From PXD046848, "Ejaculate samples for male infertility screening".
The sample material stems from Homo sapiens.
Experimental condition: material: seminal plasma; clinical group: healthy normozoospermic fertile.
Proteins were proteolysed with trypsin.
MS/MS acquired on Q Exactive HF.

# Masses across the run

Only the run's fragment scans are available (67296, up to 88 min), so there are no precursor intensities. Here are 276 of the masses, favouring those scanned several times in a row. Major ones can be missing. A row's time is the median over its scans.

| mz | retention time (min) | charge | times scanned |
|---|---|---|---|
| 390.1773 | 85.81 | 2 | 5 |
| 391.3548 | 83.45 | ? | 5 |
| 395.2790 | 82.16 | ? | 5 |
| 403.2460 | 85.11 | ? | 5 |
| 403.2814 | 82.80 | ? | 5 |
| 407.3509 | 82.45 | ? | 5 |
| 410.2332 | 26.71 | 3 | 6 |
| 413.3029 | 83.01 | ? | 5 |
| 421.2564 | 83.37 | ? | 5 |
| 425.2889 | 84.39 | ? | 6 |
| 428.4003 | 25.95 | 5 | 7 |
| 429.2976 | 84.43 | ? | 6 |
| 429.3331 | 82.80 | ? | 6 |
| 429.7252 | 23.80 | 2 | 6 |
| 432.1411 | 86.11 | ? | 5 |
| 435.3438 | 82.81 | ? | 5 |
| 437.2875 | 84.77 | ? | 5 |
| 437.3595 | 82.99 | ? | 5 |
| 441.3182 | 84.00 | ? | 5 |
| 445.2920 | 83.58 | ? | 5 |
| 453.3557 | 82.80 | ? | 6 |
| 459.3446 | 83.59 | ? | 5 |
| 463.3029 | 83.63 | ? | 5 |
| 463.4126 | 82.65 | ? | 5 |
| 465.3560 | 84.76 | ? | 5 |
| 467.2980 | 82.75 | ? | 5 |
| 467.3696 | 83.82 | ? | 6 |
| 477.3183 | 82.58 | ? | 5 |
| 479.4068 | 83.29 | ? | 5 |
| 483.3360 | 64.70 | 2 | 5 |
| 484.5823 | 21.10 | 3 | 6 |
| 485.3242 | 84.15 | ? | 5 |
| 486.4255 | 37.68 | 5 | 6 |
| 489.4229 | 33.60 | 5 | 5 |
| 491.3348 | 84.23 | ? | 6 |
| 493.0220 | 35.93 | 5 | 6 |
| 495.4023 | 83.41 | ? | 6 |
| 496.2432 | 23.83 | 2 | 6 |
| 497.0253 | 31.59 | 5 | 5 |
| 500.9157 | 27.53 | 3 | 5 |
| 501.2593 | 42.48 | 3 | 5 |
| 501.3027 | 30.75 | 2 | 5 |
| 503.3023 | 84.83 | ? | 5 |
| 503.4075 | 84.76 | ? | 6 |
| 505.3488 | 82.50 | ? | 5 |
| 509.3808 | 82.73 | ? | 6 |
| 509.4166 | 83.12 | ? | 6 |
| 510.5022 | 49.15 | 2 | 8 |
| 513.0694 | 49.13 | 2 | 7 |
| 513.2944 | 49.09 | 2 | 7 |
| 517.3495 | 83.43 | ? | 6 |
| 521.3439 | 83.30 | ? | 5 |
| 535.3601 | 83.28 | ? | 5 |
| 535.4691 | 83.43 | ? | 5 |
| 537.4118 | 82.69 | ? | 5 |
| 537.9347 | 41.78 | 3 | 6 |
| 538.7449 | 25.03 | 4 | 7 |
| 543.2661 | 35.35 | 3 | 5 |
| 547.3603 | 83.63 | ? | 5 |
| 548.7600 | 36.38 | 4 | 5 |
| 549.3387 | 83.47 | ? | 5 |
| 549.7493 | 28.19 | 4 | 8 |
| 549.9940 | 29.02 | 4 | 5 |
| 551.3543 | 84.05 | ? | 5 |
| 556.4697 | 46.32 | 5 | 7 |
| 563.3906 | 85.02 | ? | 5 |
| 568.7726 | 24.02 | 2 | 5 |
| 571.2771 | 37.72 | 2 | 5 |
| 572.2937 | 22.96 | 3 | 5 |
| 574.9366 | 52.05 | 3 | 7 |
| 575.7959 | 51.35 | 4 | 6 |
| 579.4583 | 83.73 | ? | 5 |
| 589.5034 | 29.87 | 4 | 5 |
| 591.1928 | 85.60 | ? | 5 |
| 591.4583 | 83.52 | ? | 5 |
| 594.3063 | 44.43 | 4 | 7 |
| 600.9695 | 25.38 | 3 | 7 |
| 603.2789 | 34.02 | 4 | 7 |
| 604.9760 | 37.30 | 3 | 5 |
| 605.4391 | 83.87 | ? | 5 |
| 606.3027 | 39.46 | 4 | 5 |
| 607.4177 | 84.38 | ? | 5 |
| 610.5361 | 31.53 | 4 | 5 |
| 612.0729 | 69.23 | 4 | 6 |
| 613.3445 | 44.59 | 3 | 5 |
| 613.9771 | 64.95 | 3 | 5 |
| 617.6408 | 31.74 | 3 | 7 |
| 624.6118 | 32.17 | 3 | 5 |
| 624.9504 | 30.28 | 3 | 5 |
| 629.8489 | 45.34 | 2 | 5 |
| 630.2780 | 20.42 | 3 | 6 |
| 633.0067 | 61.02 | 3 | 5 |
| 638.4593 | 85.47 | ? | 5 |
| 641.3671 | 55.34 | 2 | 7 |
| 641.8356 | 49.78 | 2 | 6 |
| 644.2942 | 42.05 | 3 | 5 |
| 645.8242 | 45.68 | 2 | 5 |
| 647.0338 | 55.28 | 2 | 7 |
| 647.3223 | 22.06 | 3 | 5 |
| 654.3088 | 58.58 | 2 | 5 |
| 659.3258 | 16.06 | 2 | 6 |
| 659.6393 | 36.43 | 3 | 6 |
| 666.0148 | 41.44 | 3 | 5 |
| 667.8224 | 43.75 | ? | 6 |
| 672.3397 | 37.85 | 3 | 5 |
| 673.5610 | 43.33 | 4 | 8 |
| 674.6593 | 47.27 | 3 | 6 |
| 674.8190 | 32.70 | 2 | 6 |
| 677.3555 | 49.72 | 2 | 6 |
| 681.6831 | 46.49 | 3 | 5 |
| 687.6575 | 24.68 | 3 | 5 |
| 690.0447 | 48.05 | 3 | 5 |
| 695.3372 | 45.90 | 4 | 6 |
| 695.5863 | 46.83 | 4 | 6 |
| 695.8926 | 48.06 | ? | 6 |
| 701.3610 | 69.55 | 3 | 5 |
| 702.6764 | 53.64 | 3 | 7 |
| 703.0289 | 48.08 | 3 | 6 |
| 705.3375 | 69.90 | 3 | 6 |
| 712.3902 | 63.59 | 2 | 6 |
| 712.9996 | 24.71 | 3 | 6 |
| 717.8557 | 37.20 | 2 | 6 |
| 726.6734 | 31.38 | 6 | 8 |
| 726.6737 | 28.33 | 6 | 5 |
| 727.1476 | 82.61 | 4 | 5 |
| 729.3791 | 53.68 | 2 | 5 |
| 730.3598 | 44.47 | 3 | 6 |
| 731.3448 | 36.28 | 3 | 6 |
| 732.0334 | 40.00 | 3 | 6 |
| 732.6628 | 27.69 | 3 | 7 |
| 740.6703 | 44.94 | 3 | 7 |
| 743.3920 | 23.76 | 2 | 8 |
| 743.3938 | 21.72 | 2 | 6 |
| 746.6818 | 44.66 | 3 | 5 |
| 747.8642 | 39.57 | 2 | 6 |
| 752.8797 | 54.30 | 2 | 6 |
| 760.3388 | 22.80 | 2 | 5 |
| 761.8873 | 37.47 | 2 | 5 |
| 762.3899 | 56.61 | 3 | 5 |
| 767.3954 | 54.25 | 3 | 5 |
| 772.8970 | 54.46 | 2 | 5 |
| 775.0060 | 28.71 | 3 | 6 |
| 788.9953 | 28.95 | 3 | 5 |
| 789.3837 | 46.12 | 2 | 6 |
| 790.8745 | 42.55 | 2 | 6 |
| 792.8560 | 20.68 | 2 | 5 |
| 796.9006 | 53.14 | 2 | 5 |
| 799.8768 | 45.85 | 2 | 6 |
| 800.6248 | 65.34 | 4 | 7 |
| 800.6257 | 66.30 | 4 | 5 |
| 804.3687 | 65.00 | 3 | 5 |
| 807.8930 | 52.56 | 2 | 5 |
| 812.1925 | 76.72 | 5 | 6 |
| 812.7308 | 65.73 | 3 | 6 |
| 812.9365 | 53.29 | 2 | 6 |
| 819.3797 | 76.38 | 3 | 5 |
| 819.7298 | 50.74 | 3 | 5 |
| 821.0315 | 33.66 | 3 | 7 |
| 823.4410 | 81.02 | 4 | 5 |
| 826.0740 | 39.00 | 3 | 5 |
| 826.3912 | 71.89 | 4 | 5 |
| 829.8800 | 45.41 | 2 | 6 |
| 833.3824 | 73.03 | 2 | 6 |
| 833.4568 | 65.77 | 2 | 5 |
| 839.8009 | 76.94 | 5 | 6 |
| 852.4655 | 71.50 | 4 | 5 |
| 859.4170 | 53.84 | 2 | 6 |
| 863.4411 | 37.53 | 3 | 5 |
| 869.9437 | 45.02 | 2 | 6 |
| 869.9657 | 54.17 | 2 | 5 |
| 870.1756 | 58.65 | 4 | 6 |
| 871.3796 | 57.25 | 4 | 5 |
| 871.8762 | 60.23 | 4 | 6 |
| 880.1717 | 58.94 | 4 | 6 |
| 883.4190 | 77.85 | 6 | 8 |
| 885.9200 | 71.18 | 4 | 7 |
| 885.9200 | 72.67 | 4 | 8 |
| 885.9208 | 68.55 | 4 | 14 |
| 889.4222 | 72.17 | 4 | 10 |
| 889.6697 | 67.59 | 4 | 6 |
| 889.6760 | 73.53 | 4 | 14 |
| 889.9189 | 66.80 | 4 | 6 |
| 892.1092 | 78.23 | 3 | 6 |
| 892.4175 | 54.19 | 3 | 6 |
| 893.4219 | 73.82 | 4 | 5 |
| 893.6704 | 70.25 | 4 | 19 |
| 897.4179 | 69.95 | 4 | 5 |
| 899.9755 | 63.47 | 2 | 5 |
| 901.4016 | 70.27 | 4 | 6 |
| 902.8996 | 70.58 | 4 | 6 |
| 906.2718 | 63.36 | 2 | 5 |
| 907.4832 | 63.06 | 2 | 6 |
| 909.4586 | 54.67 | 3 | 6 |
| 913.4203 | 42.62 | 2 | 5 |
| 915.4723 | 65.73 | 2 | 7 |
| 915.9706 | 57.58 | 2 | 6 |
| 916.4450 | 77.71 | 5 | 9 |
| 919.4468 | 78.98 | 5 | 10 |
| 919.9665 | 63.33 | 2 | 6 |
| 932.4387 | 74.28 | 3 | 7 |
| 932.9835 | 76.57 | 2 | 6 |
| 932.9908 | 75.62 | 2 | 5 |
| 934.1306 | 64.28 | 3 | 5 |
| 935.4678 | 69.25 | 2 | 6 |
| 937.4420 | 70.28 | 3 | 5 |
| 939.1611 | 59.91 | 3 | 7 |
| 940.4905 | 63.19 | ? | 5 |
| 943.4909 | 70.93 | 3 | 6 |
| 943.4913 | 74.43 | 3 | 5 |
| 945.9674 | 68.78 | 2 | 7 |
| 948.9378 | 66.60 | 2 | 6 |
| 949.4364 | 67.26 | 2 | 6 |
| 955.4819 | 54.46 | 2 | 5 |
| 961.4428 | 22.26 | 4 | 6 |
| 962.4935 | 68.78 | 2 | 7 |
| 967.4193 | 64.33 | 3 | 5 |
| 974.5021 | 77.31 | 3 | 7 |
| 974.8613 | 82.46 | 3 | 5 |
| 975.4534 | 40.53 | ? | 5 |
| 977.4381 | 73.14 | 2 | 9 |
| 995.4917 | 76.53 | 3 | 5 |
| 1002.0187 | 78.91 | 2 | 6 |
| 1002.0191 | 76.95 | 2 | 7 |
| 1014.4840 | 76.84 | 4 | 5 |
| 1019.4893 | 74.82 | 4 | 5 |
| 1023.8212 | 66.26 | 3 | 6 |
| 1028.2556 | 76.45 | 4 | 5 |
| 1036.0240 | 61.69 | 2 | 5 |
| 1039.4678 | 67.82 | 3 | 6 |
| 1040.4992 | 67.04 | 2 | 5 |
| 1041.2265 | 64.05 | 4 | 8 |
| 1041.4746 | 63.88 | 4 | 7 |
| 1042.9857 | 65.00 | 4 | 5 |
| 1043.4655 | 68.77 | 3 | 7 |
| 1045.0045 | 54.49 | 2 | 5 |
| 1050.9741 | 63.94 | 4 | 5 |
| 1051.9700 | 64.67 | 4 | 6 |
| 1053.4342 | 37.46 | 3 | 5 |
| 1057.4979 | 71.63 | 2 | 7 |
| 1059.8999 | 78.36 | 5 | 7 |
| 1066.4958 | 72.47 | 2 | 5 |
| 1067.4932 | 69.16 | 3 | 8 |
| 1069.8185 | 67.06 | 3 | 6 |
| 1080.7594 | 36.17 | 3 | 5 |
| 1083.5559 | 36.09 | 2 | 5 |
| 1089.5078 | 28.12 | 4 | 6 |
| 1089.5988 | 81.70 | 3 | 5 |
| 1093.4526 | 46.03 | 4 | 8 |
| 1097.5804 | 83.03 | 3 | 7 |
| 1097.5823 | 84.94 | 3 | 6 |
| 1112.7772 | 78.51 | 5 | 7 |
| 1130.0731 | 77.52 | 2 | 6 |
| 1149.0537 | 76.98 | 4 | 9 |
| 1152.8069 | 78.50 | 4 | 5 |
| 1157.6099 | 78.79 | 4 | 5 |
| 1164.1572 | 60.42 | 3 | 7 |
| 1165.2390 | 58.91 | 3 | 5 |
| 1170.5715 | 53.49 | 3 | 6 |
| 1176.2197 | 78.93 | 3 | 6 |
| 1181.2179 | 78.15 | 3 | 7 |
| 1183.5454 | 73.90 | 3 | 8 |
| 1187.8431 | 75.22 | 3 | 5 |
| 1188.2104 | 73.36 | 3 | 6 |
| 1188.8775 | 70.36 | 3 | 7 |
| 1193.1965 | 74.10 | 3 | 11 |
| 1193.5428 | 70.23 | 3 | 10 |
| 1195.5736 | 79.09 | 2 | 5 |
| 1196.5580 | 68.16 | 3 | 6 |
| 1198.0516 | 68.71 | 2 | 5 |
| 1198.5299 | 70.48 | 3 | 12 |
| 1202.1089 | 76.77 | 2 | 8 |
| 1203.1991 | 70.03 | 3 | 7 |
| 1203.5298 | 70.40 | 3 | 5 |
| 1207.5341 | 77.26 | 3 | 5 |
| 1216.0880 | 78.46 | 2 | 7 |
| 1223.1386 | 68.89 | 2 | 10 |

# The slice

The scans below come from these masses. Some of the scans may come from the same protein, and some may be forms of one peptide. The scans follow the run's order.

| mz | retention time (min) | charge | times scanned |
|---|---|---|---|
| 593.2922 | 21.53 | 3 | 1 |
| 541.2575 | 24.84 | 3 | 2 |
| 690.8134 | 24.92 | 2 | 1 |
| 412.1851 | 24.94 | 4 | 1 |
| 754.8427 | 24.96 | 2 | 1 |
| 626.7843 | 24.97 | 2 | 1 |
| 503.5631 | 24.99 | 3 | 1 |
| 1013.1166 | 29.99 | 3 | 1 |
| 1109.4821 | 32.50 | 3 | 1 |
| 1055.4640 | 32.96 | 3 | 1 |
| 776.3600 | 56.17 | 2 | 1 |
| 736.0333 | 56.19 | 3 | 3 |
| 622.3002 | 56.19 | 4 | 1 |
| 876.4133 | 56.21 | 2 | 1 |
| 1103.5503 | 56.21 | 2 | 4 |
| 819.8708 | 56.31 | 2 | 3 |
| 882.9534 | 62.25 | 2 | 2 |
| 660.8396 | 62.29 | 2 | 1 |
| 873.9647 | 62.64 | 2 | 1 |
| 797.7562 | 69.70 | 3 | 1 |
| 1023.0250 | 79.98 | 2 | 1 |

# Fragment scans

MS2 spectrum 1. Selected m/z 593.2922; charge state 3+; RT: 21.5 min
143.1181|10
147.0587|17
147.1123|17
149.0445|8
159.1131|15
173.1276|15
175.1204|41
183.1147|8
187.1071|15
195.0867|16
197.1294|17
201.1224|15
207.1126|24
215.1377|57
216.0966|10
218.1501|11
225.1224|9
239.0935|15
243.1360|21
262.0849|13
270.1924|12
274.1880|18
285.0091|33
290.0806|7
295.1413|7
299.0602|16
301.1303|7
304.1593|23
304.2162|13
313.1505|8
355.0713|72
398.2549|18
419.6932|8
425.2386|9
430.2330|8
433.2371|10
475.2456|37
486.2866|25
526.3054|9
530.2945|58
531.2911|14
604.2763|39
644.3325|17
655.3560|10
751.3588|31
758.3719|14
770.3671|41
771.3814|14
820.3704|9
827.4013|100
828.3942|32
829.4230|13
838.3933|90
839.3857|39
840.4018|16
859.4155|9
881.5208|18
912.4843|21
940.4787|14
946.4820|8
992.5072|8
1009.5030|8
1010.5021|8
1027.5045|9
Candidate: RLQQEDGISFEYHR
Assignment confidence: high
From: Carboxypeptidase E (CPE, P16870)
Explained peaks: 827.40 [b7], 838.39 [y6], 770.37 [b6], 175.12 [y1], 604.28 [y4], 475.25 [y3], 751.36 [y5], 912.48 [a8], 398.25 [b3], 940.48 [b8], 270.19 [b2], 655.36 [b5], 1027.50 [b9], 820.37 [y6-H2O], 526.31 [b4], 1010.50 [b9-NH3], 1009.50 [b9-H2O], 419.69 [y6²⁺]

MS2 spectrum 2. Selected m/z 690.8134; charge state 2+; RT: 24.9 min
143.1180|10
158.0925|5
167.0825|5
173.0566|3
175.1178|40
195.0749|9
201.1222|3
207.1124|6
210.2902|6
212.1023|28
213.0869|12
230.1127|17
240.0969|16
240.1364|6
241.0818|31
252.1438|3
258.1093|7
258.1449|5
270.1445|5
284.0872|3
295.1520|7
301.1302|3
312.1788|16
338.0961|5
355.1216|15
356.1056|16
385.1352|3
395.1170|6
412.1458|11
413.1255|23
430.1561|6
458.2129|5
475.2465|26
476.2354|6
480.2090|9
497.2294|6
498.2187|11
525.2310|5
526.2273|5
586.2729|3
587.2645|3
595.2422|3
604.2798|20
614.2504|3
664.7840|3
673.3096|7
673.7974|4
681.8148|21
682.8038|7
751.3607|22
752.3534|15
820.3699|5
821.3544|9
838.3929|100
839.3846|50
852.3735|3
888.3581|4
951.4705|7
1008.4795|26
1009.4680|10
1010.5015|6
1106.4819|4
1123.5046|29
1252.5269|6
Against scan 1, the neutral mass is about 397.24 Da lighter. Recurring here: that scan's y1, y3, y4, y5 and y6. Moved by the same mass: that scan's b5 to 258.11 (b2 here), b7 to 430.16 (b4 here).
Candidate: QEDGISFEYHR
Assignment confidence: high
From: Carboxypeptidase E (CPE, P16870)
Explained peaks: 838.39 [y6], 175.12 [y1], 241.08 [b2-NH3], 1123.50 [y9], 475.25 [y3], 1008.48 [y8], 413.13 [b4-NH3], 751.36 [y5], 681.81 [prec-H2O²⁺], 604.28 [y4], 230.11 [a2], 312.18 [y2], 240.10 [b2-H2O], 356.11 [b3-NH3], 355.12 [b3-H2O], 412.15 [b4-H2O], 821.35 [y6-NH3], 951.47 [y7], 258.11 [b2], 295.15 [y2-NH3], 476.24 [y7²⁺], 240.14 [int GIS-H2O], 430.16 [b4], 258.14 [int GIS], 158.09 [y1-NH3], 458.21 [y3-NH3], 820.37 [y6-H2O], 525.23 [b5-H2O], 1106.48 [y9-NH3], 888.36 [b8-H2O], 301.13 [int YH], 595.24 [b10-NH3²⁺], 587.26 [y4-NH3], 586.27 [y4-H2O], 173.06 [int DG], 201.12 [int IS]

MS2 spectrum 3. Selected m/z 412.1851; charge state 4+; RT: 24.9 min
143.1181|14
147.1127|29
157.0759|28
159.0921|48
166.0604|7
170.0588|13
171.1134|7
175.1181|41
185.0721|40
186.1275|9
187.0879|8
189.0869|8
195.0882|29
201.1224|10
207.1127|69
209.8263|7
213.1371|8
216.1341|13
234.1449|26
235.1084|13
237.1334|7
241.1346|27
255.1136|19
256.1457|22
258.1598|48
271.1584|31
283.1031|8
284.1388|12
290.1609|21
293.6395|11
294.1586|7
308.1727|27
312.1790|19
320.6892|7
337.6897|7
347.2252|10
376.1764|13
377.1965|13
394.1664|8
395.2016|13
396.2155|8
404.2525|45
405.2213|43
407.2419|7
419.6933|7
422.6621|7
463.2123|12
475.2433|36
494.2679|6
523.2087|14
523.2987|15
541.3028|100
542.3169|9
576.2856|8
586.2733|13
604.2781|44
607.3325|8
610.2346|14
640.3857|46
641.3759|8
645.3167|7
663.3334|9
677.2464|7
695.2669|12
Relative to scan 1, this peptide measures about 132.14 Da lighter. Shared peaks include that scan's y1, y3, y4 and y6²⁺. Shifted by that mass: that scan's b5 to 523.21 (b4 here), b7 to 695.27 (b6 here).
Candidate: LQQEDGISFEYHR with an aluminium ion in place of three protons (+23.958 Da); the site is not settled
Assignment confidence: fairly high
From: Carboxypeptidase E (CPE, P16870)
Explained peaks: 604.28 [y4], 175.12 [y1], 475.24 [y3], 312.18 [y2], 523.21 [b4], 376.18 [y5²⁺], 586.27 [y4-H2O], 695.27 [b6], 293.64 [y4-H2O²⁺], 419.69 [y6²⁺], 677.25 [b6-H2O]

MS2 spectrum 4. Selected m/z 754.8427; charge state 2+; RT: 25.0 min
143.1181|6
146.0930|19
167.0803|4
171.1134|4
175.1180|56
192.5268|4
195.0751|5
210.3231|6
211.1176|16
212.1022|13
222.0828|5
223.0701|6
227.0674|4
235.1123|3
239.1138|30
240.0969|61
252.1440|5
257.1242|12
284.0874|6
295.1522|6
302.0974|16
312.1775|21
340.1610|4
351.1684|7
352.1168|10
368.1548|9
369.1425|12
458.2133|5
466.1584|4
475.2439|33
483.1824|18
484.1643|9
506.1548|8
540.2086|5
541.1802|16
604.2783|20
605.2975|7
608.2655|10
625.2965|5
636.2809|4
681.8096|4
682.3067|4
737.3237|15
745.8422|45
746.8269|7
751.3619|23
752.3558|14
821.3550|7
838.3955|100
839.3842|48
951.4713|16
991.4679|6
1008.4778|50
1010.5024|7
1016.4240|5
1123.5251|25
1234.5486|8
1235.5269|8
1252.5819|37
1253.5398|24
Compared with scan 2, this peptide measures about 128.06 Da heavier. Recurring here: scan 2's y2, y3, y4, y5, y6, y7, y8 and y9.
Candidate: QQEDGISFEYHR
Assignment confidence: high
From: Carboxypeptidase E (CPE, P16870)
Explained peaks: 838.40 [y6], 240.10 [b2-NH3], 175.12 [y1], 1008.48 [y8], 745.84 [prec-H2O²⁺], 1252.58 [y10], 475.24 [y3], 239.11 [b2-H2O], 1123.53 [y9], 751.36 [y5], 312.18 [y2], 604.28 [y4], 483.18 [b4-H2O], 302.10 [int EDG], 951.47 [y7], 541.18 [b5-NH3], 369.14 [b3-NH3], 257.12 [b2], 368.15 [b3-H2O], 484.16 [b4-NH3], 1235.53 [y10-NH3], 1234.55 [y10-H2O], 821.36 [y6-NH3], 991.47 [y8-NH3], 143.12 [int GI-CO], 284.09 [int EDG-H2O], 295.15 [y2-NH3], 540.21 [b5-H2O], 458.21 [y3-NH3], 1016.42 [b9-H2O], 682.31 [y11-NH3²⁺], 681.81 [y11-H2O²⁺], 171.11 [int GI]

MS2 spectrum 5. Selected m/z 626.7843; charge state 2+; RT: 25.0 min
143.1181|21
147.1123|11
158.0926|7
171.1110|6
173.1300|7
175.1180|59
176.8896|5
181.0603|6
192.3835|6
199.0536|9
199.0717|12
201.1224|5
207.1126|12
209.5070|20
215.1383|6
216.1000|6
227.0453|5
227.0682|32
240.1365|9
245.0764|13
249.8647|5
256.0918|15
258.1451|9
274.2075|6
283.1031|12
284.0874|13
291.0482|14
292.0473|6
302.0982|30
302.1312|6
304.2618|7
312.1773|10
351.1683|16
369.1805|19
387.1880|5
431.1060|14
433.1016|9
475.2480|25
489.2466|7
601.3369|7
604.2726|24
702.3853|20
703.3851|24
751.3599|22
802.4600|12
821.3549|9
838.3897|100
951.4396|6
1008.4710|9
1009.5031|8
Compared with scan 2, this peptide measures about 128.06 Da lighter. Recurring here: that scan's y1, y2, y3, y4, y5, y6 and y8. Shifted by that mass: that scan's b4 to 302.10 (b3 here).
Candidate: EDGISFEYHR
Assignment confidence: high
From: Carboxypeptidase E (CPE, P16870)
Explained peaks: 838.39 [y6], 175.12 [y1], 227.07 [b2-H2O], 302.10 [b3], 475.25 [y3], 604.27 [y4], 751.36 [y5], 143.12 [int GI-CO], 245.08 [b2], 284.09 [b3-H2O], 312.18 [y2], 258.15 [int GIS], 821.35 [y6-NH3], 1008.47 [y8], 158.09 [y1-NH3], 173.13 [int IS-CO], 171.11 [int GI], 201.12 [int IS]

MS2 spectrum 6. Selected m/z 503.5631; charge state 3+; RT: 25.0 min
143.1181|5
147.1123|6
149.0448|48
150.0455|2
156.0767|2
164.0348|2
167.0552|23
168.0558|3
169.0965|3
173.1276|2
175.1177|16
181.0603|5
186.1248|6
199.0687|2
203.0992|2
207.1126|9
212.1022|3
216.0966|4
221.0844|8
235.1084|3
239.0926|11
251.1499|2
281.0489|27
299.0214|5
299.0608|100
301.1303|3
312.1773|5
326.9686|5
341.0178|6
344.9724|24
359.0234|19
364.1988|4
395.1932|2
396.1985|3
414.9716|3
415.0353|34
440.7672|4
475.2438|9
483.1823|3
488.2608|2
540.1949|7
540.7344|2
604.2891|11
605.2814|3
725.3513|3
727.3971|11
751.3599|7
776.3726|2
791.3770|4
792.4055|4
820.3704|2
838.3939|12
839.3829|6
Same neutral mass as scan 4, in a different charge state and at about the same time. The peaks in common include scan 4's y1, y2, y3, y4, y5 and y6.
Candidate: QQEDGISFEYHR
Assignment confidence: fairly high
From: Carboxypeptidase E (CPE, P16870)
Explained peaks: 175.12 [y1], 838.39 [y6], 604.29 [y4], 475.24 [y3], 751.36 [y5], 312.18 [y2], 483.18 [b4-H2O], 820.37 [y6-H2O]

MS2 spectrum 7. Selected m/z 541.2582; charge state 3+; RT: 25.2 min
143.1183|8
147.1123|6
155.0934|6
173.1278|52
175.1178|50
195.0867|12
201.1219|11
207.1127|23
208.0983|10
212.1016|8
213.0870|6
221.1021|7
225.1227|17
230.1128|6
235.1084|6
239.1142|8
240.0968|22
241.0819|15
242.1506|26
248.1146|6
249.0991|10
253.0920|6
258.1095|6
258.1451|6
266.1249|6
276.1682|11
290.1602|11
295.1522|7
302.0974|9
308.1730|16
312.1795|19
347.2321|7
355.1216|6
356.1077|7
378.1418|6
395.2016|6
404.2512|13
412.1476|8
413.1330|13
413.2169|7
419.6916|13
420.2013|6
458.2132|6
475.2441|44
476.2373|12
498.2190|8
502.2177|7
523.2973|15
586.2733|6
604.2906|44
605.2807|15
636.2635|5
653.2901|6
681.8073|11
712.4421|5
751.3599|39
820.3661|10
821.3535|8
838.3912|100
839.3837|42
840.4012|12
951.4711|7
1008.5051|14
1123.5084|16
Compared with scan 3, the neutral mass is about 23.96 Da lighter. The peaks in common include scan 3's y1, y2, y3, y4 and y6²⁺.
Candidate: LQQEDGISFEYHR
Assignment confidence: high
From: Carboxypeptidase E (CPE, P16870)
Explained peaks: 838.39 [y6], 175.12 [y1], 475.24 [y3], 604.29 [y4], 751.36 [y5], 242.15 [b2], 207.11 [int SF-CO], 240.10 [int QE-H2O], 312.18 [y2], 225.12 [b2-NH3], 1123.51 [y9], 1008.51 [y8], 419.69 [y6²⁺], 476.24 [y7²⁺], 681.81 [y11-H2O²⁺], 820.37 [y6-H2O], 302.10 [int EDG], 821.35 [y6-NH3], 295.15 [y2-NH3], 951.47 [y7], 235.11 [int SF], 258.15 [int GIS], 458.21 [y3-NH3], 258.11 [int QE], 653.29 [b6-H2O], 586.27 [y4-H2O], 230.11 [int QE-CO]

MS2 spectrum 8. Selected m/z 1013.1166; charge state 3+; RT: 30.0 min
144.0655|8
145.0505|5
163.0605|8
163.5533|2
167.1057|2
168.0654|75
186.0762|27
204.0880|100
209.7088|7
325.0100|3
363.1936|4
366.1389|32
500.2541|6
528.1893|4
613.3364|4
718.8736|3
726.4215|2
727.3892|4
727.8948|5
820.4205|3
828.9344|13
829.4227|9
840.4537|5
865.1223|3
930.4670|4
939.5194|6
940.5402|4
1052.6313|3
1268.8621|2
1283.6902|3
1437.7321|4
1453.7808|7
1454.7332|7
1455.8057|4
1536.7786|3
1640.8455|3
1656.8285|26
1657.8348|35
Candidate: GN[Glycan:HexNAc3Hex6]ETIVNLIHSTR at M+2
Assignment confidence: fairly high
From: Carboxypeptidase E (CPE, P16870)
Explained peaks: 204.09 [HexNAc oxonium], 168.07 [HexNAc-2H2O oxonium], 1657.83 [Y1 M+1], 366.14 [HexHexNAc oxonium], 186.08 [HexNAc-H2O oxonium], 1656.83 [Y1], 828.93 [Y1²⁺], 144.07 [HexNAc fragment oxonium], 1453.78 [Y0], 500.25 [y4], 939.52 [y8], 840.45 [y7], 727.89 [Y0²⁺ M+1], 613.34 [y5], 727.39 [Y0²⁺], 930.47 [Y2²⁺], 528.19 [Hex2HexNAc oxonium], 363.19 [y3], 1052.63 [y9], 726.42 [y6]

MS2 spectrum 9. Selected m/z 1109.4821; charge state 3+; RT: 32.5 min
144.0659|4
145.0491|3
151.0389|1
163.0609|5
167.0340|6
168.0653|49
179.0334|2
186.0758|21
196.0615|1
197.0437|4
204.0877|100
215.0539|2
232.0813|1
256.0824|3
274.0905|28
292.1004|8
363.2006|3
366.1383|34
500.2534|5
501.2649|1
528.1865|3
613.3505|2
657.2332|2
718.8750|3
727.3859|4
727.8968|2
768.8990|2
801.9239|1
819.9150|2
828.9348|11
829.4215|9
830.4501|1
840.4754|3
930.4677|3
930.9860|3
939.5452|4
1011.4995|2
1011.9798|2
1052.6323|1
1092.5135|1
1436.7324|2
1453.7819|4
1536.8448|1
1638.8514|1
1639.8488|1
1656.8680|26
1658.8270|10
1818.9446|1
Candidate: GN[Glycan:HexNAc3Hex6NeuAc1]ETIVNLIHSTR
Assignment confidence: fairly high
From: Carboxypeptidase E (CPE, P16870)
Explained peaks: 204.09 [HexNAc oxonium], 168.07 [HexNAc-2H2O oxonium], 366.14 [HexHexNAc oxonium], 274.09 [NeuAc-H2O oxonium], 1656.87 [Y1], 186.08 [HexNAc-H2O oxonium], 828.93 [Y1²⁺], 292.10 [NeuAc oxonium], 500.25 [y4], 144.07 [HexNAc fragment oxonium], 1453.78 [Y0], 939.55 [y8], 727.39 [Y0²⁺], 930.47 [Y2²⁺], 840.48 [y7], 363.20 [y3], 613.35 [y5], 1011.50 [Y3²⁺], 657.23 [HexHexNAcNeuAc oxonium], 1052.63 [y9]

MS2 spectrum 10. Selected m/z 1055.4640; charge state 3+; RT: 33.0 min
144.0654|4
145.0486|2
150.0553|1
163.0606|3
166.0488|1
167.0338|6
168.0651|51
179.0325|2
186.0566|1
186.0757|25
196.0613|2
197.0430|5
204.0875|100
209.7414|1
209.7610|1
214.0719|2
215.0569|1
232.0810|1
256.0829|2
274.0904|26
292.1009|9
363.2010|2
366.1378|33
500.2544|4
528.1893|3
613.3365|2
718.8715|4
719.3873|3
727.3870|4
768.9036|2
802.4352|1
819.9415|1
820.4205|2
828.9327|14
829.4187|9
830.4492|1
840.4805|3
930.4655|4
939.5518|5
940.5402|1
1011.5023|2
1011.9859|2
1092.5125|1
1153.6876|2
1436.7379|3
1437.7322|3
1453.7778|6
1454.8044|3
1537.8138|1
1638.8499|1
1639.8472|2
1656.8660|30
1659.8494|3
Candidate: GN[Glycan:HexNAc3Hex5NeuAc1]ETIVNLIHSTR
Assignment confidence: fairly high
From: Carboxypeptidase E (CPE, P16870)
Explained peaks: 204.09 [HexNAc oxonium], 168.07 [HexNAc-2H2O oxonium], 366.14 [HexHexNAc oxonium], 1656.87 [Y1], 274.09 [NeuAc-H2O oxonium], 186.08 [HexNAc-H2O oxonium], 828.93 [Y1²⁺], 292.10 [NeuAc oxonium], 1453.78 [Y0], 939.55 [y8], 144.07 [HexNAc fragment oxonium], 500.25 [y4], 930.47 [Y2²⁺], 727.39 [Y0²⁺], 840.48 [y7], 528.19 [Hex2HexNAc oxonium], 363.20 [y3], 613.34 [y5], 1011.50 [Y3²⁺], 1153.69 [y10], 1092.51 [Y4²⁺]

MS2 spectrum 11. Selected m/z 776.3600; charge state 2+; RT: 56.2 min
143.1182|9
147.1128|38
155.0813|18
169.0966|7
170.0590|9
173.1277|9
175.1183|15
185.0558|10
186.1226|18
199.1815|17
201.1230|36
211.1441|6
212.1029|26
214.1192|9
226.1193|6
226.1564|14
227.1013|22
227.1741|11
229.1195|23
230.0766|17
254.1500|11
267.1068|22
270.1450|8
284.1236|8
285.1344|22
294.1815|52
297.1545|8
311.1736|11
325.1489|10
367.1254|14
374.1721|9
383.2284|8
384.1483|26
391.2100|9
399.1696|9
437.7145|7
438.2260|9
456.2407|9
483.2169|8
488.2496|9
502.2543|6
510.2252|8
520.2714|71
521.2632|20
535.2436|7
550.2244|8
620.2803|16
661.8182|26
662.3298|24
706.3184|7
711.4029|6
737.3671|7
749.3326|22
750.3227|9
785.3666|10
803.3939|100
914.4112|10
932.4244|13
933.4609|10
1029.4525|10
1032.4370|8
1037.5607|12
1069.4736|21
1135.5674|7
Candidate: DNPGVHEPGEPEFK
Assignment confidence: high
From: Carboxypeptidase E (CPE, P16870) (or a close relative)
Explained peaks: 803.39 [y7], 520.27 [y4], 294.18 [y2], 147.11 [y1], 661.82 [y12²⁺], 384.15 [b4], 212.10 [int NP], 227.10 [int EP], 267.11 [int HE], 749.33 [b7], 1069.47 [y9], 155.08 [int PG], 230.08 [b2], 620.28 [b6], 367.13 [b4-NH3], 932.42 [y8], 254.15 [int PGV], 914.41 [y8-H2O], 374.17 [int PEF], 391.21 [int PGVH], 483.22 [b5], 284.12 [int EPG], 1032.44 [b10], 535.24 [y9²⁺]

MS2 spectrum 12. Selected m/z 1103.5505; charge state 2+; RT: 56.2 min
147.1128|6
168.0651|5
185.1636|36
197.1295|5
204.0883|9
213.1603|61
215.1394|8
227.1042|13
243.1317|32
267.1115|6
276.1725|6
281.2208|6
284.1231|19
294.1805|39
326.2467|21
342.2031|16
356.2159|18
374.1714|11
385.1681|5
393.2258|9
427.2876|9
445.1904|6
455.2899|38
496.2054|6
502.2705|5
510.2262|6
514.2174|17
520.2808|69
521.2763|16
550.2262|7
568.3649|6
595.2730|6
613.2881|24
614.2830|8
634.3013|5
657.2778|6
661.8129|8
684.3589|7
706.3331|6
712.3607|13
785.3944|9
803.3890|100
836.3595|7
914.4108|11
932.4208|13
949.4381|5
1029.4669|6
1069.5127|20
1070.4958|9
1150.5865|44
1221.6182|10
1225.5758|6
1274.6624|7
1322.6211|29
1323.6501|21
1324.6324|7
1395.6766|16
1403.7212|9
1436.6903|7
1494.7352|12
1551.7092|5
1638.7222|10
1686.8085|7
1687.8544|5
Compared with scan 11, the neutral mass is about 654.38 Da heavier. The peaks in common include that scan's y1, y2, y4, y7, y8 and y12²⁺. Shifted by that mass: scan 11's b6 to 1274.66 (b12 here), b7 to 1403.72 (b13 here), b10 to 1686.81 (b16 here).
Candidate: LVIELSDNPGVHEPGEPEFK
Assignment confidence: high
From: Carboxypeptidase E (CPE, P16870)
Explained peaks: 803.39 [y7], 520.28 [y4], 213.16 [b2], 294.18 [y2], 455.29 [b4], 185.16 [a2], 243.13 [int IE], 1322.62 [y12], 613.29 [y11²⁺], 326.25 [b3], 1069.51 [y9], 284.12 [int EPG], 356.22 [int IEL], 342.20 [int VIE], 932.42 [y8], 374.17 [int PEF], 914.41 [y8-H2O], 1638.72 [y15], 785.39 [y7-H2O], 427.29 [a4], 1403.72 [b13], 215.14 [int IE-CO], 661.81 [y12²⁺], 1274.66 [b12], 1436.69 [y13], 1686.81 [b16], 568.36 [b5], 147.11 [y1], 706.33 [y6], 1225.58 [y11], 445.19 [int ELSD], 1551.71 [y14], 502.27 [y4-H2O]

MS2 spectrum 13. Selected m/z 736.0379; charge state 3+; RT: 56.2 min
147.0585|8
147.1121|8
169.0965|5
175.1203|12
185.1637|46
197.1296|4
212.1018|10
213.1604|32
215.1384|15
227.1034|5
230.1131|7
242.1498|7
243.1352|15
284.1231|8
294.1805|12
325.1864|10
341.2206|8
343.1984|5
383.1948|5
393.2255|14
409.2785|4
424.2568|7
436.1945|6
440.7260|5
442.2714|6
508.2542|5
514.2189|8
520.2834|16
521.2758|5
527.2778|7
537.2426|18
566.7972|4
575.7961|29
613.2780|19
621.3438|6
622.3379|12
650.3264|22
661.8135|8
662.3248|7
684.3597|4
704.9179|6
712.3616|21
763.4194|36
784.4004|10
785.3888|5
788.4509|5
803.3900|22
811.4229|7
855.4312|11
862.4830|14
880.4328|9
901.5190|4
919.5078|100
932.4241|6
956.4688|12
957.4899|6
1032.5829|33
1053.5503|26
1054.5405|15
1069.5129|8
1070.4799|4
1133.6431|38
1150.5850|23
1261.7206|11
Same neutral mass as scan 12, in a different charge state and at about the same time. Shared peaks include that scan's b2, y1, y2, y4, y7, y8, y9 and y12²⁺.
Candidate: LVIELSDNPGVHEPGEPEFK
Assignment confidence: fairly high
From: Carboxypeptidase E (CPE, P16870)
Explained peaks: 185.16 [a2], 213.16 [b2], 803.39 [y7], 520.28 [y4], 294.18 [y2], 661.81 [y12²⁺], 1069.51 [y9], 147.11 [y1], 932.42 [y8], 785.39 [y7-H2O]

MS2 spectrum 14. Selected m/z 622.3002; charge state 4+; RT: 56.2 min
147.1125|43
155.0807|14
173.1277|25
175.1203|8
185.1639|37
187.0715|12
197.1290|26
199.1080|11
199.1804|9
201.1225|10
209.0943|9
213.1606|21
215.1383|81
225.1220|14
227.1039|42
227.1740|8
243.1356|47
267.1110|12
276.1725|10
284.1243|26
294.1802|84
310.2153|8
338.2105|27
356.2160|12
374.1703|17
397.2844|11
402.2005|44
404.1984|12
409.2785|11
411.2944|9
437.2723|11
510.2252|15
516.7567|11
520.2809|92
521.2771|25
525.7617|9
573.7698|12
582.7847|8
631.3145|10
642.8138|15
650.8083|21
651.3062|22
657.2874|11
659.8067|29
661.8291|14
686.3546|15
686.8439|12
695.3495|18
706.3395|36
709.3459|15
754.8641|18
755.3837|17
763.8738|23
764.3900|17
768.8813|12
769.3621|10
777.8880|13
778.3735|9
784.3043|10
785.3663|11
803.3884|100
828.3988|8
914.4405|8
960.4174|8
Candidate: ELLVIELSDNPGVHEPGEPEFK plus a potassium ion in place of a proton (+37.956 Da), site not determined
Assignment confidence: low
From: Carboxypeptidase E (CPE, P16870), if the peptide is right
Explained peaks: 803.39 [y7], 520.28 [y4], 294.18 [y2], 215.14 [a2], 243.14 [b2], 402.20 [y7²⁺], 147.11 [y1], 227.10 [int EP], 185.16 [int LV-CO], 706.34 [y6], 338.21 [b3-H2O], 284.12 [int EPG], 173.13 [int LS-CO], 213.16 [int LV], 374.17 [int PEF], 155.08 [int PG], 225.12 [b2-H2O], 661.83 [y12²⁺], 777.89 [b14²⁺], 768.88 [b14-H2O²⁺], 267.11 [int HE], 187.07 [int GE], 356.22 [b3], 199.11 [int EP-CO], 657.29 [int PGEPEF], 437.27 [b4-H2O], 631.31 [y5-H2O], 769.36 [b14-NH3²⁺], 276.17 [y2-H2O], 201.12 [int LS], 199.18 [int LL-CO], 227.17 [int LL], 914.44 [y8-H2O]

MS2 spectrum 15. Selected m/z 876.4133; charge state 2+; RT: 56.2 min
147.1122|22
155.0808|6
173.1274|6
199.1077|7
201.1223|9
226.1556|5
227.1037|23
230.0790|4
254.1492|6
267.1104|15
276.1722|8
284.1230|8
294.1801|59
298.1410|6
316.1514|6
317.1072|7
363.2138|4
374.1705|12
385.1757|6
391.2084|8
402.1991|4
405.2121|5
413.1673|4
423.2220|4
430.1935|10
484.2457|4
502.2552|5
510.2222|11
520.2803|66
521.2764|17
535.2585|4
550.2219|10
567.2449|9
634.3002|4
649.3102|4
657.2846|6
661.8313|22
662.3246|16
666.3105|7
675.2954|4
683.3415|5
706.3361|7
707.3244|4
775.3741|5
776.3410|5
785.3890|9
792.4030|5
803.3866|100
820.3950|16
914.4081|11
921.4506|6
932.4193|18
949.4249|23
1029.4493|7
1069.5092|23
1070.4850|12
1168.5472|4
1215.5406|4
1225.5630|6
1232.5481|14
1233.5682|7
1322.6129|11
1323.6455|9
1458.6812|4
Compared with scan 11, the neutral mass is about 200.11 Da heavier. Shared peaks include scan 11's y1, y2, y4, y7, y8 and y12²⁺. Moved by the same mass: that scan's b2 to 430.19 (b4 here), b6 to 820.40 (b8 here), b7 to 949.42 (b9 here), b10 to 1232.55 (b12 here).
Candidate: LSDNPGVHEPGEPEFK
Assignment confidence: fairly high
Next best: ISDNPGVHEPGEPEFK (very low)
From: Carboxypeptidase E (CPE, P16870) (or a close relative)
Explained peaks for the first candidate: 803.39 [y7], 520.28 [y4], 294.18 [y2], 227.10 [int EP], 949.42 [b9], 1069.51 [y9], 147.11 [y1], 661.83 [y12²⁺], 932.42 [y8], 820.40 [b8], 1232.55 [b12], 374.17 [int PEF], 510.22 [b5-NH3], 914.41 [y8-H2O], 1322.61 [y12], 430.19 [b4], 201.12 [b2], 785.39 [y7-H2O], 567.24 [b6-NH3], 284.12 [int EPG], 391.21 [int PGVH], 199.11 [int EP-CO], 317.11 [int SDN], 666.31 [b7-NH3], 1029.45 [b10-NH3], 706.34 [y6], 298.14 [b3-H2O], 316.15 [b3], 155.08 [int PG], 657.28 [int PGEPEF], 173.13 [a2], 254.15 [int PGV], 1225.56 [y11], 683.34 [b7], 405.21 [y3-H2O], 1215.54 [b12-NH3], 402.20 [a4], 423.22 [y3], 649.31 [y5], 1168.55 [y10], 413.17 [b4-NH3], 535.26 [y9²⁺]

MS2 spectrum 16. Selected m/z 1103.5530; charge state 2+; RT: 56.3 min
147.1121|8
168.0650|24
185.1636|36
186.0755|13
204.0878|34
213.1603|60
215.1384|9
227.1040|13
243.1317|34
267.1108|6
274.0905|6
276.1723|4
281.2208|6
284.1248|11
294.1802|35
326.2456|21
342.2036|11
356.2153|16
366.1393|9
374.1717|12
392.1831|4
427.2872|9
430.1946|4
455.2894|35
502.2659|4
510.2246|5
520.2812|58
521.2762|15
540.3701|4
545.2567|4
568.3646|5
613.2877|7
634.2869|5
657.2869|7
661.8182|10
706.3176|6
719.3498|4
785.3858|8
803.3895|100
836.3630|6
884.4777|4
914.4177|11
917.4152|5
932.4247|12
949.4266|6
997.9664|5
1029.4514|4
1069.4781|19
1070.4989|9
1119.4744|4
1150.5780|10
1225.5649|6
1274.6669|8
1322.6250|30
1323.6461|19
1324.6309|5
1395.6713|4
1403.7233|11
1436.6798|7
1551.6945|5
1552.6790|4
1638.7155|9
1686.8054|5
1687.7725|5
Same neutral mass as scan 13, in a different charge state and at about the same time. Recurring here: scan 13's b2, y1, y2, y4, y7, y8 and y12²⁺.
Candidate: LVIELSDNPGVHEPGEPEFK
Assignment confidence: high
From: Carboxypeptidase E (CPE, P16870)
Explained peaks: 803.39 [y7], 213.16 [b2], 520.28 [y4], 185.16 [a2], 294.18 [y2], 455.29 [b4], 243.13 [int IE], 1322.63 [y12], 326.25 [b3], 1069.48 [y9], 356.22 [int IEL], 374.17 [int PEF], 932.42 [y8], 914.42 [y8-H2O], 284.12 [int EPG], 1403.72 [b13], 661.82 [y12²⁺], 1638.72 [y15], 215.14 [int IE-CO], 427.29 [a4], 785.39 [y7-H2O], 1274.67 [b12], 147.11 [y1], 613.29 [y11²⁺], 1436.68 [y13], 657.29 [int PGEPEF], 1225.56 [y11], 1551.69 [y14], 1686.81 [b16], 568.36 [b5], 502.27 [y4-H2O], 884.48 [b8], 540.37 [a5]

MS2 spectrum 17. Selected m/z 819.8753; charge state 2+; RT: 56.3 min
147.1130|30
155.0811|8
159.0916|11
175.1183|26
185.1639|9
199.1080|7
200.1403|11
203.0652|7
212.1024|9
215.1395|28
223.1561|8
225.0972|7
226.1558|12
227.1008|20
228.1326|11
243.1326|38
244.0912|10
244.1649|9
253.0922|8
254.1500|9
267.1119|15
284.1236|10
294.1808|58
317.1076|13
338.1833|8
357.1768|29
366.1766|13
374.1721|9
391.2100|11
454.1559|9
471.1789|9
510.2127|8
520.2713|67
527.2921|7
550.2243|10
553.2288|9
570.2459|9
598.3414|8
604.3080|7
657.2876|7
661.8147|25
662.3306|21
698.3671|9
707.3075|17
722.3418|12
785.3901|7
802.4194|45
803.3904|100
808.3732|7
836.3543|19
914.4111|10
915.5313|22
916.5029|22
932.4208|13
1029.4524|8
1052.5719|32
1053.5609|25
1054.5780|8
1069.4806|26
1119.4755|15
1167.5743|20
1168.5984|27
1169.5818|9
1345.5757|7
Against scan 11, the neutral mass is about 87.03 Da heavier. The peaks in common include scan 11's y1, y2, y4, y7, y8, y9 and y12²⁺. Moved by the same mass: that scan's b2 to 317.11 (b3 here), b4 to 471.18 (b5 here), b5 to 570.25 (b6 here), b6 to 707.31 (b7 here), b7 to 836.35 (b8 here).
Candidate: SDNPGVHEPGEPEFK
Assignment confidence: high
From: Carboxypeptidase E (CPE, P16870) (or a close relative)
Explained peaks: 803.39 [y7], 520.27 [y4], 294.18 [y2], 147.11 [y1], 1069.48 [y9], 661.81 [y12²⁺], 227.10 [int EP], 836.35 [b8], 707.31 [b7], 1119.48 [b11], 932.42 [y8], 366.18 [int VHE], 317.11 [b3], 391.21 [int PGVH], 284.12 [int EPG], 914.41 [y8-H2O], 471.18 [b5], 570.25 [b6], 374.17 [int PEF], 454.16 [b5-NH3], 553.23 [b6-NH3], 212.10 [int NP], 254.15 [int PGV], 155.08 [int PG], 203.07 [b2], 199.11 [int EP-CO], 657.29 [int PGEPEF], 1345.58 [b13], 785.39 [y7-H2O]

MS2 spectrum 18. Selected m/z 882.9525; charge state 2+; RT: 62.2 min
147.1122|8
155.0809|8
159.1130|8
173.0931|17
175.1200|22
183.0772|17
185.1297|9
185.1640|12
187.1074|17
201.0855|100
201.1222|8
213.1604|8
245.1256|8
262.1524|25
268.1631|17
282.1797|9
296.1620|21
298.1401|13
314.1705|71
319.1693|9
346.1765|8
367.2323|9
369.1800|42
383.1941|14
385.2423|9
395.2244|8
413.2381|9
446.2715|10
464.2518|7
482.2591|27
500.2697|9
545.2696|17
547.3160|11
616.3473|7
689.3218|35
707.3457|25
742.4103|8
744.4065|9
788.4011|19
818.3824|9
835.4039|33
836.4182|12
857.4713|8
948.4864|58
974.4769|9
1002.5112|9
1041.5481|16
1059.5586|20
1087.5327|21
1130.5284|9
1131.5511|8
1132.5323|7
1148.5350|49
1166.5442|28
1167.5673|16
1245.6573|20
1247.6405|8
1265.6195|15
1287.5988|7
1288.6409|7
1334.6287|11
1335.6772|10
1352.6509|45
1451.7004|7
Candidate: EALVSVW[Dioxidation]LQC[Carbamidomethyl]TAISR
Assignment confidence: fairly high
From: Carboxypeptidase E (CPE, P16870)
Explained peaks: 201.09 [b2], 314.17 [b3], 948.49 [y8], 1148.54 [y9-H2O], 1352.65 [y11], 835.40 [y7], 1166.54 [y9], 482.26 [b5-H2O], 262.15 [y2], 707.35 [y6], 175.12 [y1], 296.16 [b3-H2O], 173.09 [a2], 183.08 [b2-H2O], 187.11 [int VS], 1265.62 [y10], 185.16 [int LV-CO], 547.32 [y5], 1334.63 [y11-H2O], 446.27 [y4], 385.24 [a4], 500.27 [b5], 413.24 [b4], 818.38 [y7-NH3], 395.22 [b4-H2O], 159.11 [int VS-CO], 213.16 [int LV], 201.12 [int IS], 245.13 [y2-NH3], 1451.70 [y12]

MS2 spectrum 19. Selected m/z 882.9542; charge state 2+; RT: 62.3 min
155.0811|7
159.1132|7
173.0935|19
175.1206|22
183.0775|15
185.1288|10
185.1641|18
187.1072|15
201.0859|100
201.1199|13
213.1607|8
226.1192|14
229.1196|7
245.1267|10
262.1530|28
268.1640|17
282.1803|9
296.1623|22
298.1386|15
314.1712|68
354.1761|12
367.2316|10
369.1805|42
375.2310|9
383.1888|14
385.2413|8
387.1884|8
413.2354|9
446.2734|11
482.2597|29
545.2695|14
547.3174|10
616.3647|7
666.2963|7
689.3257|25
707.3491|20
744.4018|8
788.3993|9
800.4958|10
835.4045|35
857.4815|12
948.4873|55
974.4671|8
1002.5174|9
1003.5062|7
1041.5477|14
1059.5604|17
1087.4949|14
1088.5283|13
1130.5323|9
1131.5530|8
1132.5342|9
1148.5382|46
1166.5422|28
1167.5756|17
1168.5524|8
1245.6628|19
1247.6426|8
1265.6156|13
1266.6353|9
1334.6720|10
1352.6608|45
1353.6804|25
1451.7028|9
The same precursor as scan 18 and at about the same time. Shared peaks include scan 18's y5, y6, y7, y8, y9, y10, y11 and y12.
Candidate: EALVSVW[Dioxidation]LQC[Carbamidomethyl]TAISR
Assignment confidence: fairly high
From: Carboxypeptidase E (CPE, P16870)
Explained peaks: 201.09 [b2], 314.17 [b3], 948.49 [y8], 1148.54 [y9-H2O], 1352.66 [y11], 835.40 [y7], 482.26 [b5-H2O], 1166.54 [y9], 262.15 [y2], 689.33 [y6-H2O], 175.12 [y1], 296.16 [b3-H2O], 707.35 [y6], 173.09 [a2], 185.16 [int LV-CO], 187.11 [int VS], 183.08 [b2-H2O], 1265.62 [y10], 446.27 [y4], 245.13 [y2-NH3], 1334.67 [y11-H2O], 547.32 [y5], 185.13 [int AL], 1451.70 [y12], 375.23 [y3], 413.24 [b4], 385.24 [a4], 213.16 [int LV], 1247.64 [y10-H2O], 159.11 [int VS-CO]

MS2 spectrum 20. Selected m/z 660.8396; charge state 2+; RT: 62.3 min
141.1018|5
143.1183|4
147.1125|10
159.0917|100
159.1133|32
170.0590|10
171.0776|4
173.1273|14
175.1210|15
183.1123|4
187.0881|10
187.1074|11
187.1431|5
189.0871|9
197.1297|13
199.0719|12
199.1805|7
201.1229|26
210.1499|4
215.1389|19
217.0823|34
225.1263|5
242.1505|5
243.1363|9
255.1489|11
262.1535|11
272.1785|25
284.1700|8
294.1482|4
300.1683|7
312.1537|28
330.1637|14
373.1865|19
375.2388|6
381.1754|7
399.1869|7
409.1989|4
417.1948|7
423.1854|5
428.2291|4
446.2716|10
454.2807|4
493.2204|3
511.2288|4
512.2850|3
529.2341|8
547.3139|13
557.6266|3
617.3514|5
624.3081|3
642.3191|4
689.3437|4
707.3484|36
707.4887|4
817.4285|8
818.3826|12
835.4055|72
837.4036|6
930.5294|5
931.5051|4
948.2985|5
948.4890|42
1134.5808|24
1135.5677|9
Relative to scan 18, this peptide measures about 444.23 Da lighter. Recurring here: that scan's y1, y2, y4, y5, y6, y7 and y8.
Candidate: SVWLQC[Carbamidomethyl]TAISR
Assignment confidence: high
From: Carboxypeptidase E (CPE, P16870)
Explained peaks: 159.09 [imm. W], 835.41 [y7], 948.49 [y8], 707.35 [y6], 159.11 [a2], 201.12 [int IS], 1134.58 [y9], 373.19 [b3], 175.12 [y1], 173.13 [int IS-CO], 547.31 [y5], 818.38 [y7-NH3], 262.15 [y2], 187.11 [b2], 446.27 [y4], 300.17 [int WL], 375.24 [y3], 242.15 [int LQ], 689.34 [y6-H2O], 409.20 [y7-H2O²⁺], 183.11 [int IS-H2O], 428.23 [int WLQ]

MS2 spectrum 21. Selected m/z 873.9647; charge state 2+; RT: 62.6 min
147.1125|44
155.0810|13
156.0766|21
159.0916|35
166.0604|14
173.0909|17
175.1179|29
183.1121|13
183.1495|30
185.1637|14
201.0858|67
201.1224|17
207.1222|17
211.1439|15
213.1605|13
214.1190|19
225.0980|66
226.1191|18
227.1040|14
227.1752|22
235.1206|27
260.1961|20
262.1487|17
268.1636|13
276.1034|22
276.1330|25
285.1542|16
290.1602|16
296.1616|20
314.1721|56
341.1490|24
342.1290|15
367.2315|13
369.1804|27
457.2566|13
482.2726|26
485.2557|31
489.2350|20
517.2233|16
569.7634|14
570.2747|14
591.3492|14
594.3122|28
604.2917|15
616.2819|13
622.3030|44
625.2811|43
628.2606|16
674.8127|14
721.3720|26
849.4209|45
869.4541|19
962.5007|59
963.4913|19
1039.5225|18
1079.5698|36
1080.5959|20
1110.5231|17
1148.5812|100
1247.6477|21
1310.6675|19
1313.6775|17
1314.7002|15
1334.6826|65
Against scan 18, the neutral mass is about 17.98 Da lighter. Shared peaks include scan 18's b2, b3, y1 and y2. Shifted by that mass: scan 18's y9 to 1148.58, y10 to 1247.65, y11 to 1334.68.
Candidate: EALVSVWLQC[Propionamide]TAISR
Assignment confidence: medium
From: Carboxypeptidase E (CPE, P16870), if the peptide is right
Explained peaks: 1148.58 [y9], 201.09 [b2], 1334.68 [y11], 962.50 [y8], 314.17 [b3], 849.42 [y7], 159.09 [imm. W], 175.12 [y1], 1247.65 [y10], 296.16 [b3-H2O], 173.09 [a2], 262.15 [y2]

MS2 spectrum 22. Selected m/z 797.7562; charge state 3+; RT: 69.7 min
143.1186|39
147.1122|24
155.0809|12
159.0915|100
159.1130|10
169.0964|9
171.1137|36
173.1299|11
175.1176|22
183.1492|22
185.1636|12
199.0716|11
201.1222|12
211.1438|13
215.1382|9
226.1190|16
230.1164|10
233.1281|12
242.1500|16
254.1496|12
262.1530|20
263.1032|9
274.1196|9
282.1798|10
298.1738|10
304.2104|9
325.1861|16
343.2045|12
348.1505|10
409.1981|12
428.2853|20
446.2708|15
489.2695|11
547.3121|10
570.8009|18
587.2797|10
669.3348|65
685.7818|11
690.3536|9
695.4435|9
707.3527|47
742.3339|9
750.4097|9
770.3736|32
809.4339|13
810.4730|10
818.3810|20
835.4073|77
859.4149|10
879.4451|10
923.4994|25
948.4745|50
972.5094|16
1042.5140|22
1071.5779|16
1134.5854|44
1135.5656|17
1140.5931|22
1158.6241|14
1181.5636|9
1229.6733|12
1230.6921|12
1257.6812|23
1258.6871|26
Against scan 20, this peptide measures about 1070.58 Da heavier. The peaks in common include that scan's y1, y2, y4, y5, y6, y7, y8 and y9. Moved by the same mass: scan 20's b2 to 1257.68 (b11 here).
Candidate: YPELREALVSVWLQC[Carbamidomethyl]TAISR
Assignment confidence: high
From: Carboxypeptidase E (CPE, P16870)
Explained peaks: 159.09 [imm. W], 835.41 [y7], 948.47 [y8], 707.35 [y6], 1134.59 [y9], 770.37 [b6-H2O], 1258.69 [b11 M+1], 1257.68 [b11], 1140.59 [b10-H2O], 175.12 [y1], 262.15 [y2], 818.38 [y7-NH3], 570.80 [b10-H2O²⁺], 972.51 [b8], 1071.58 [b9], 242.15 [int LQ], 446.27 [y4], 1158.62 [b10], 409.20 [y7-H2O²⁺], 201.12 [int IS], 233.13 [a2], 173.13 [int IS-CO], 547.31 [y5], 859.41 [b7]

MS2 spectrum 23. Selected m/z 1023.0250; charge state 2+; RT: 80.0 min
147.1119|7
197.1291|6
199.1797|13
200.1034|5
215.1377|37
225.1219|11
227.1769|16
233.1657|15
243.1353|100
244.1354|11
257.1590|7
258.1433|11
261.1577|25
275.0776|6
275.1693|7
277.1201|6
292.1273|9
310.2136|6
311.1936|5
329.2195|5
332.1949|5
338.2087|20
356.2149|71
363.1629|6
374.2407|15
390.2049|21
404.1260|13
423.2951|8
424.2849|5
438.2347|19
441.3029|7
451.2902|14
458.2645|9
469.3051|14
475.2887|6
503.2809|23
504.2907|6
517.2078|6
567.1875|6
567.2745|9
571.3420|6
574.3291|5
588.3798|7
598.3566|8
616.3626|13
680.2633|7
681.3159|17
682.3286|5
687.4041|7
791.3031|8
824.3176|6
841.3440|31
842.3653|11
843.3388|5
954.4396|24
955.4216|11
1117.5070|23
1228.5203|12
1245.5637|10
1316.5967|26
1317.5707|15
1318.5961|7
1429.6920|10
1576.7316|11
Candidate: ELLIFLAQYLC[Carbamidomethyl]NEYQK
Assignment confidence: high
From: Carboxypeptidase E (CPE, P16870)
Explained peaks: 243.14 [b2], 356.21 [b3], 215.14 [a2], 841.34 [y6], 1316.60 [y10], 261.16 [int IF], 954.44 [y7], 1117.51 [y8], 338.21 [b3-H2O], 438.23 [y3], 681.32 [y5], 227.18 [int LL], 374.24 [int LIF], 233.17 [int IF-CO], 469.31 [b4], 451.29 [b4-H2O], 616.36 [b5], 199.18 [int LL-CO], 1228.52 [y9-NH3], 258.14 [y2-NH3], 225.12 [b2-H2O], 1576.73 [y12], 1429.69 [y11], 1245.56 [y9], 567.27 [y4], 292.13 [int QY], 598.36 [b5-H2O], 275.17 [y2], 441.30 [a4], 257.16 [y2-H2O], 147.11 [y1], 363.16 [int AQY], 275.08 [int C[Carbamidomethyl]N], 567.19 [int C[Carbamidomethyl]NEY], 824.32 [y6-NH3], 517.21 [int LC[Carbamidomethyl]NE], 200.10 [int AQ], 332.19 [int FLA]

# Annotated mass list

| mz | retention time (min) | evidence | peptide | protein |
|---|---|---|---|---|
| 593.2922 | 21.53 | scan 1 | RLQQEDGISFEYHR | CPE |
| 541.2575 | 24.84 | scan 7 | LQQEDGISFEYHR | CPE |
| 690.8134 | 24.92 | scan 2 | QEDGISFEYHR | CPE |
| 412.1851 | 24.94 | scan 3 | LQQEDGISFEYHR with an aluminium ion in place of three protons (+23.958 Da); the site is not settled | CPE |
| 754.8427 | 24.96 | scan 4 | QQEDGISFEYHR | CPE |
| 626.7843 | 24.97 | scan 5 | EDGISFEYHR | CPE |
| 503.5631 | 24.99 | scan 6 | QQEDGISFEYHR | CPE |
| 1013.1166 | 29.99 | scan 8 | GN[Glycan:HexNAc3Hex6]ETIVNLIHSTR at M+2 | CPE |
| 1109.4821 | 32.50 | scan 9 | GN[Glycan:HexNAc3Hex6NeuAc1]ETIVNLIHSTR | CPE |
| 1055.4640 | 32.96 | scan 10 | GN[Glycan:HexNAc3Hex5NeuAc1]ETIVNLIHSTR | CPE |
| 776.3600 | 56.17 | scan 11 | DNPGVHEPGEPEFK | CPE (or a close relative) |
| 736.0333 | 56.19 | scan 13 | LVIELSDNPGVHEPGEPEFK | CPE |
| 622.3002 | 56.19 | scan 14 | ELLVIELSDNPGVHEPGEPEFK, carrying a potassium ion in place of a proton (+37.956 Da) at an undetermined site (only a guess) | CPE, if the peptide is right |
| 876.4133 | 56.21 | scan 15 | LSDNPGVHEPGEPEFK | CPE (or a close relative) |
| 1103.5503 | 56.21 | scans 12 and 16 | LVIELSDNPGVHEPGEPEFK | CPE |
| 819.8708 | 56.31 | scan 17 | SDNPGVHEPGEPEFK | CPE (or a close relative) |
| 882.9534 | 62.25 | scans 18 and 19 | EALVSVW[Dioxidation]LQC[Carbamidomethyl]TAISR | CPE |
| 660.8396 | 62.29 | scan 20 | SVWLQC[Carbamidomethyl]TAISR | CPE |
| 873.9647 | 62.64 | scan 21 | EALVSVWLQC[Propionamide]TAISR (uncertain) | CPE, if the peptide is right |
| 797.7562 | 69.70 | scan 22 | YPELREALVSVWLQC[Carbamidomethyl]TAISR | CPE |
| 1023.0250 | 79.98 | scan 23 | ELLIFLAQYLC[Carbamidomethyl]NEYQK | CPE |

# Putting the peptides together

- Scans 1, 2, 3, 4, 5, 6, 7, 8, 9, 10, 11, 12, 13, 15, 16, 17, 18, 19, 20, 22 and 23: 14 peptides of Carboxypeptidase E (CPE, P16870). These scans cover residues 42-75, 89-108 and 122-150 of its 476 residues. 3 of the peptides could also come from a close relative. Scans 14 and 21 may belong here too.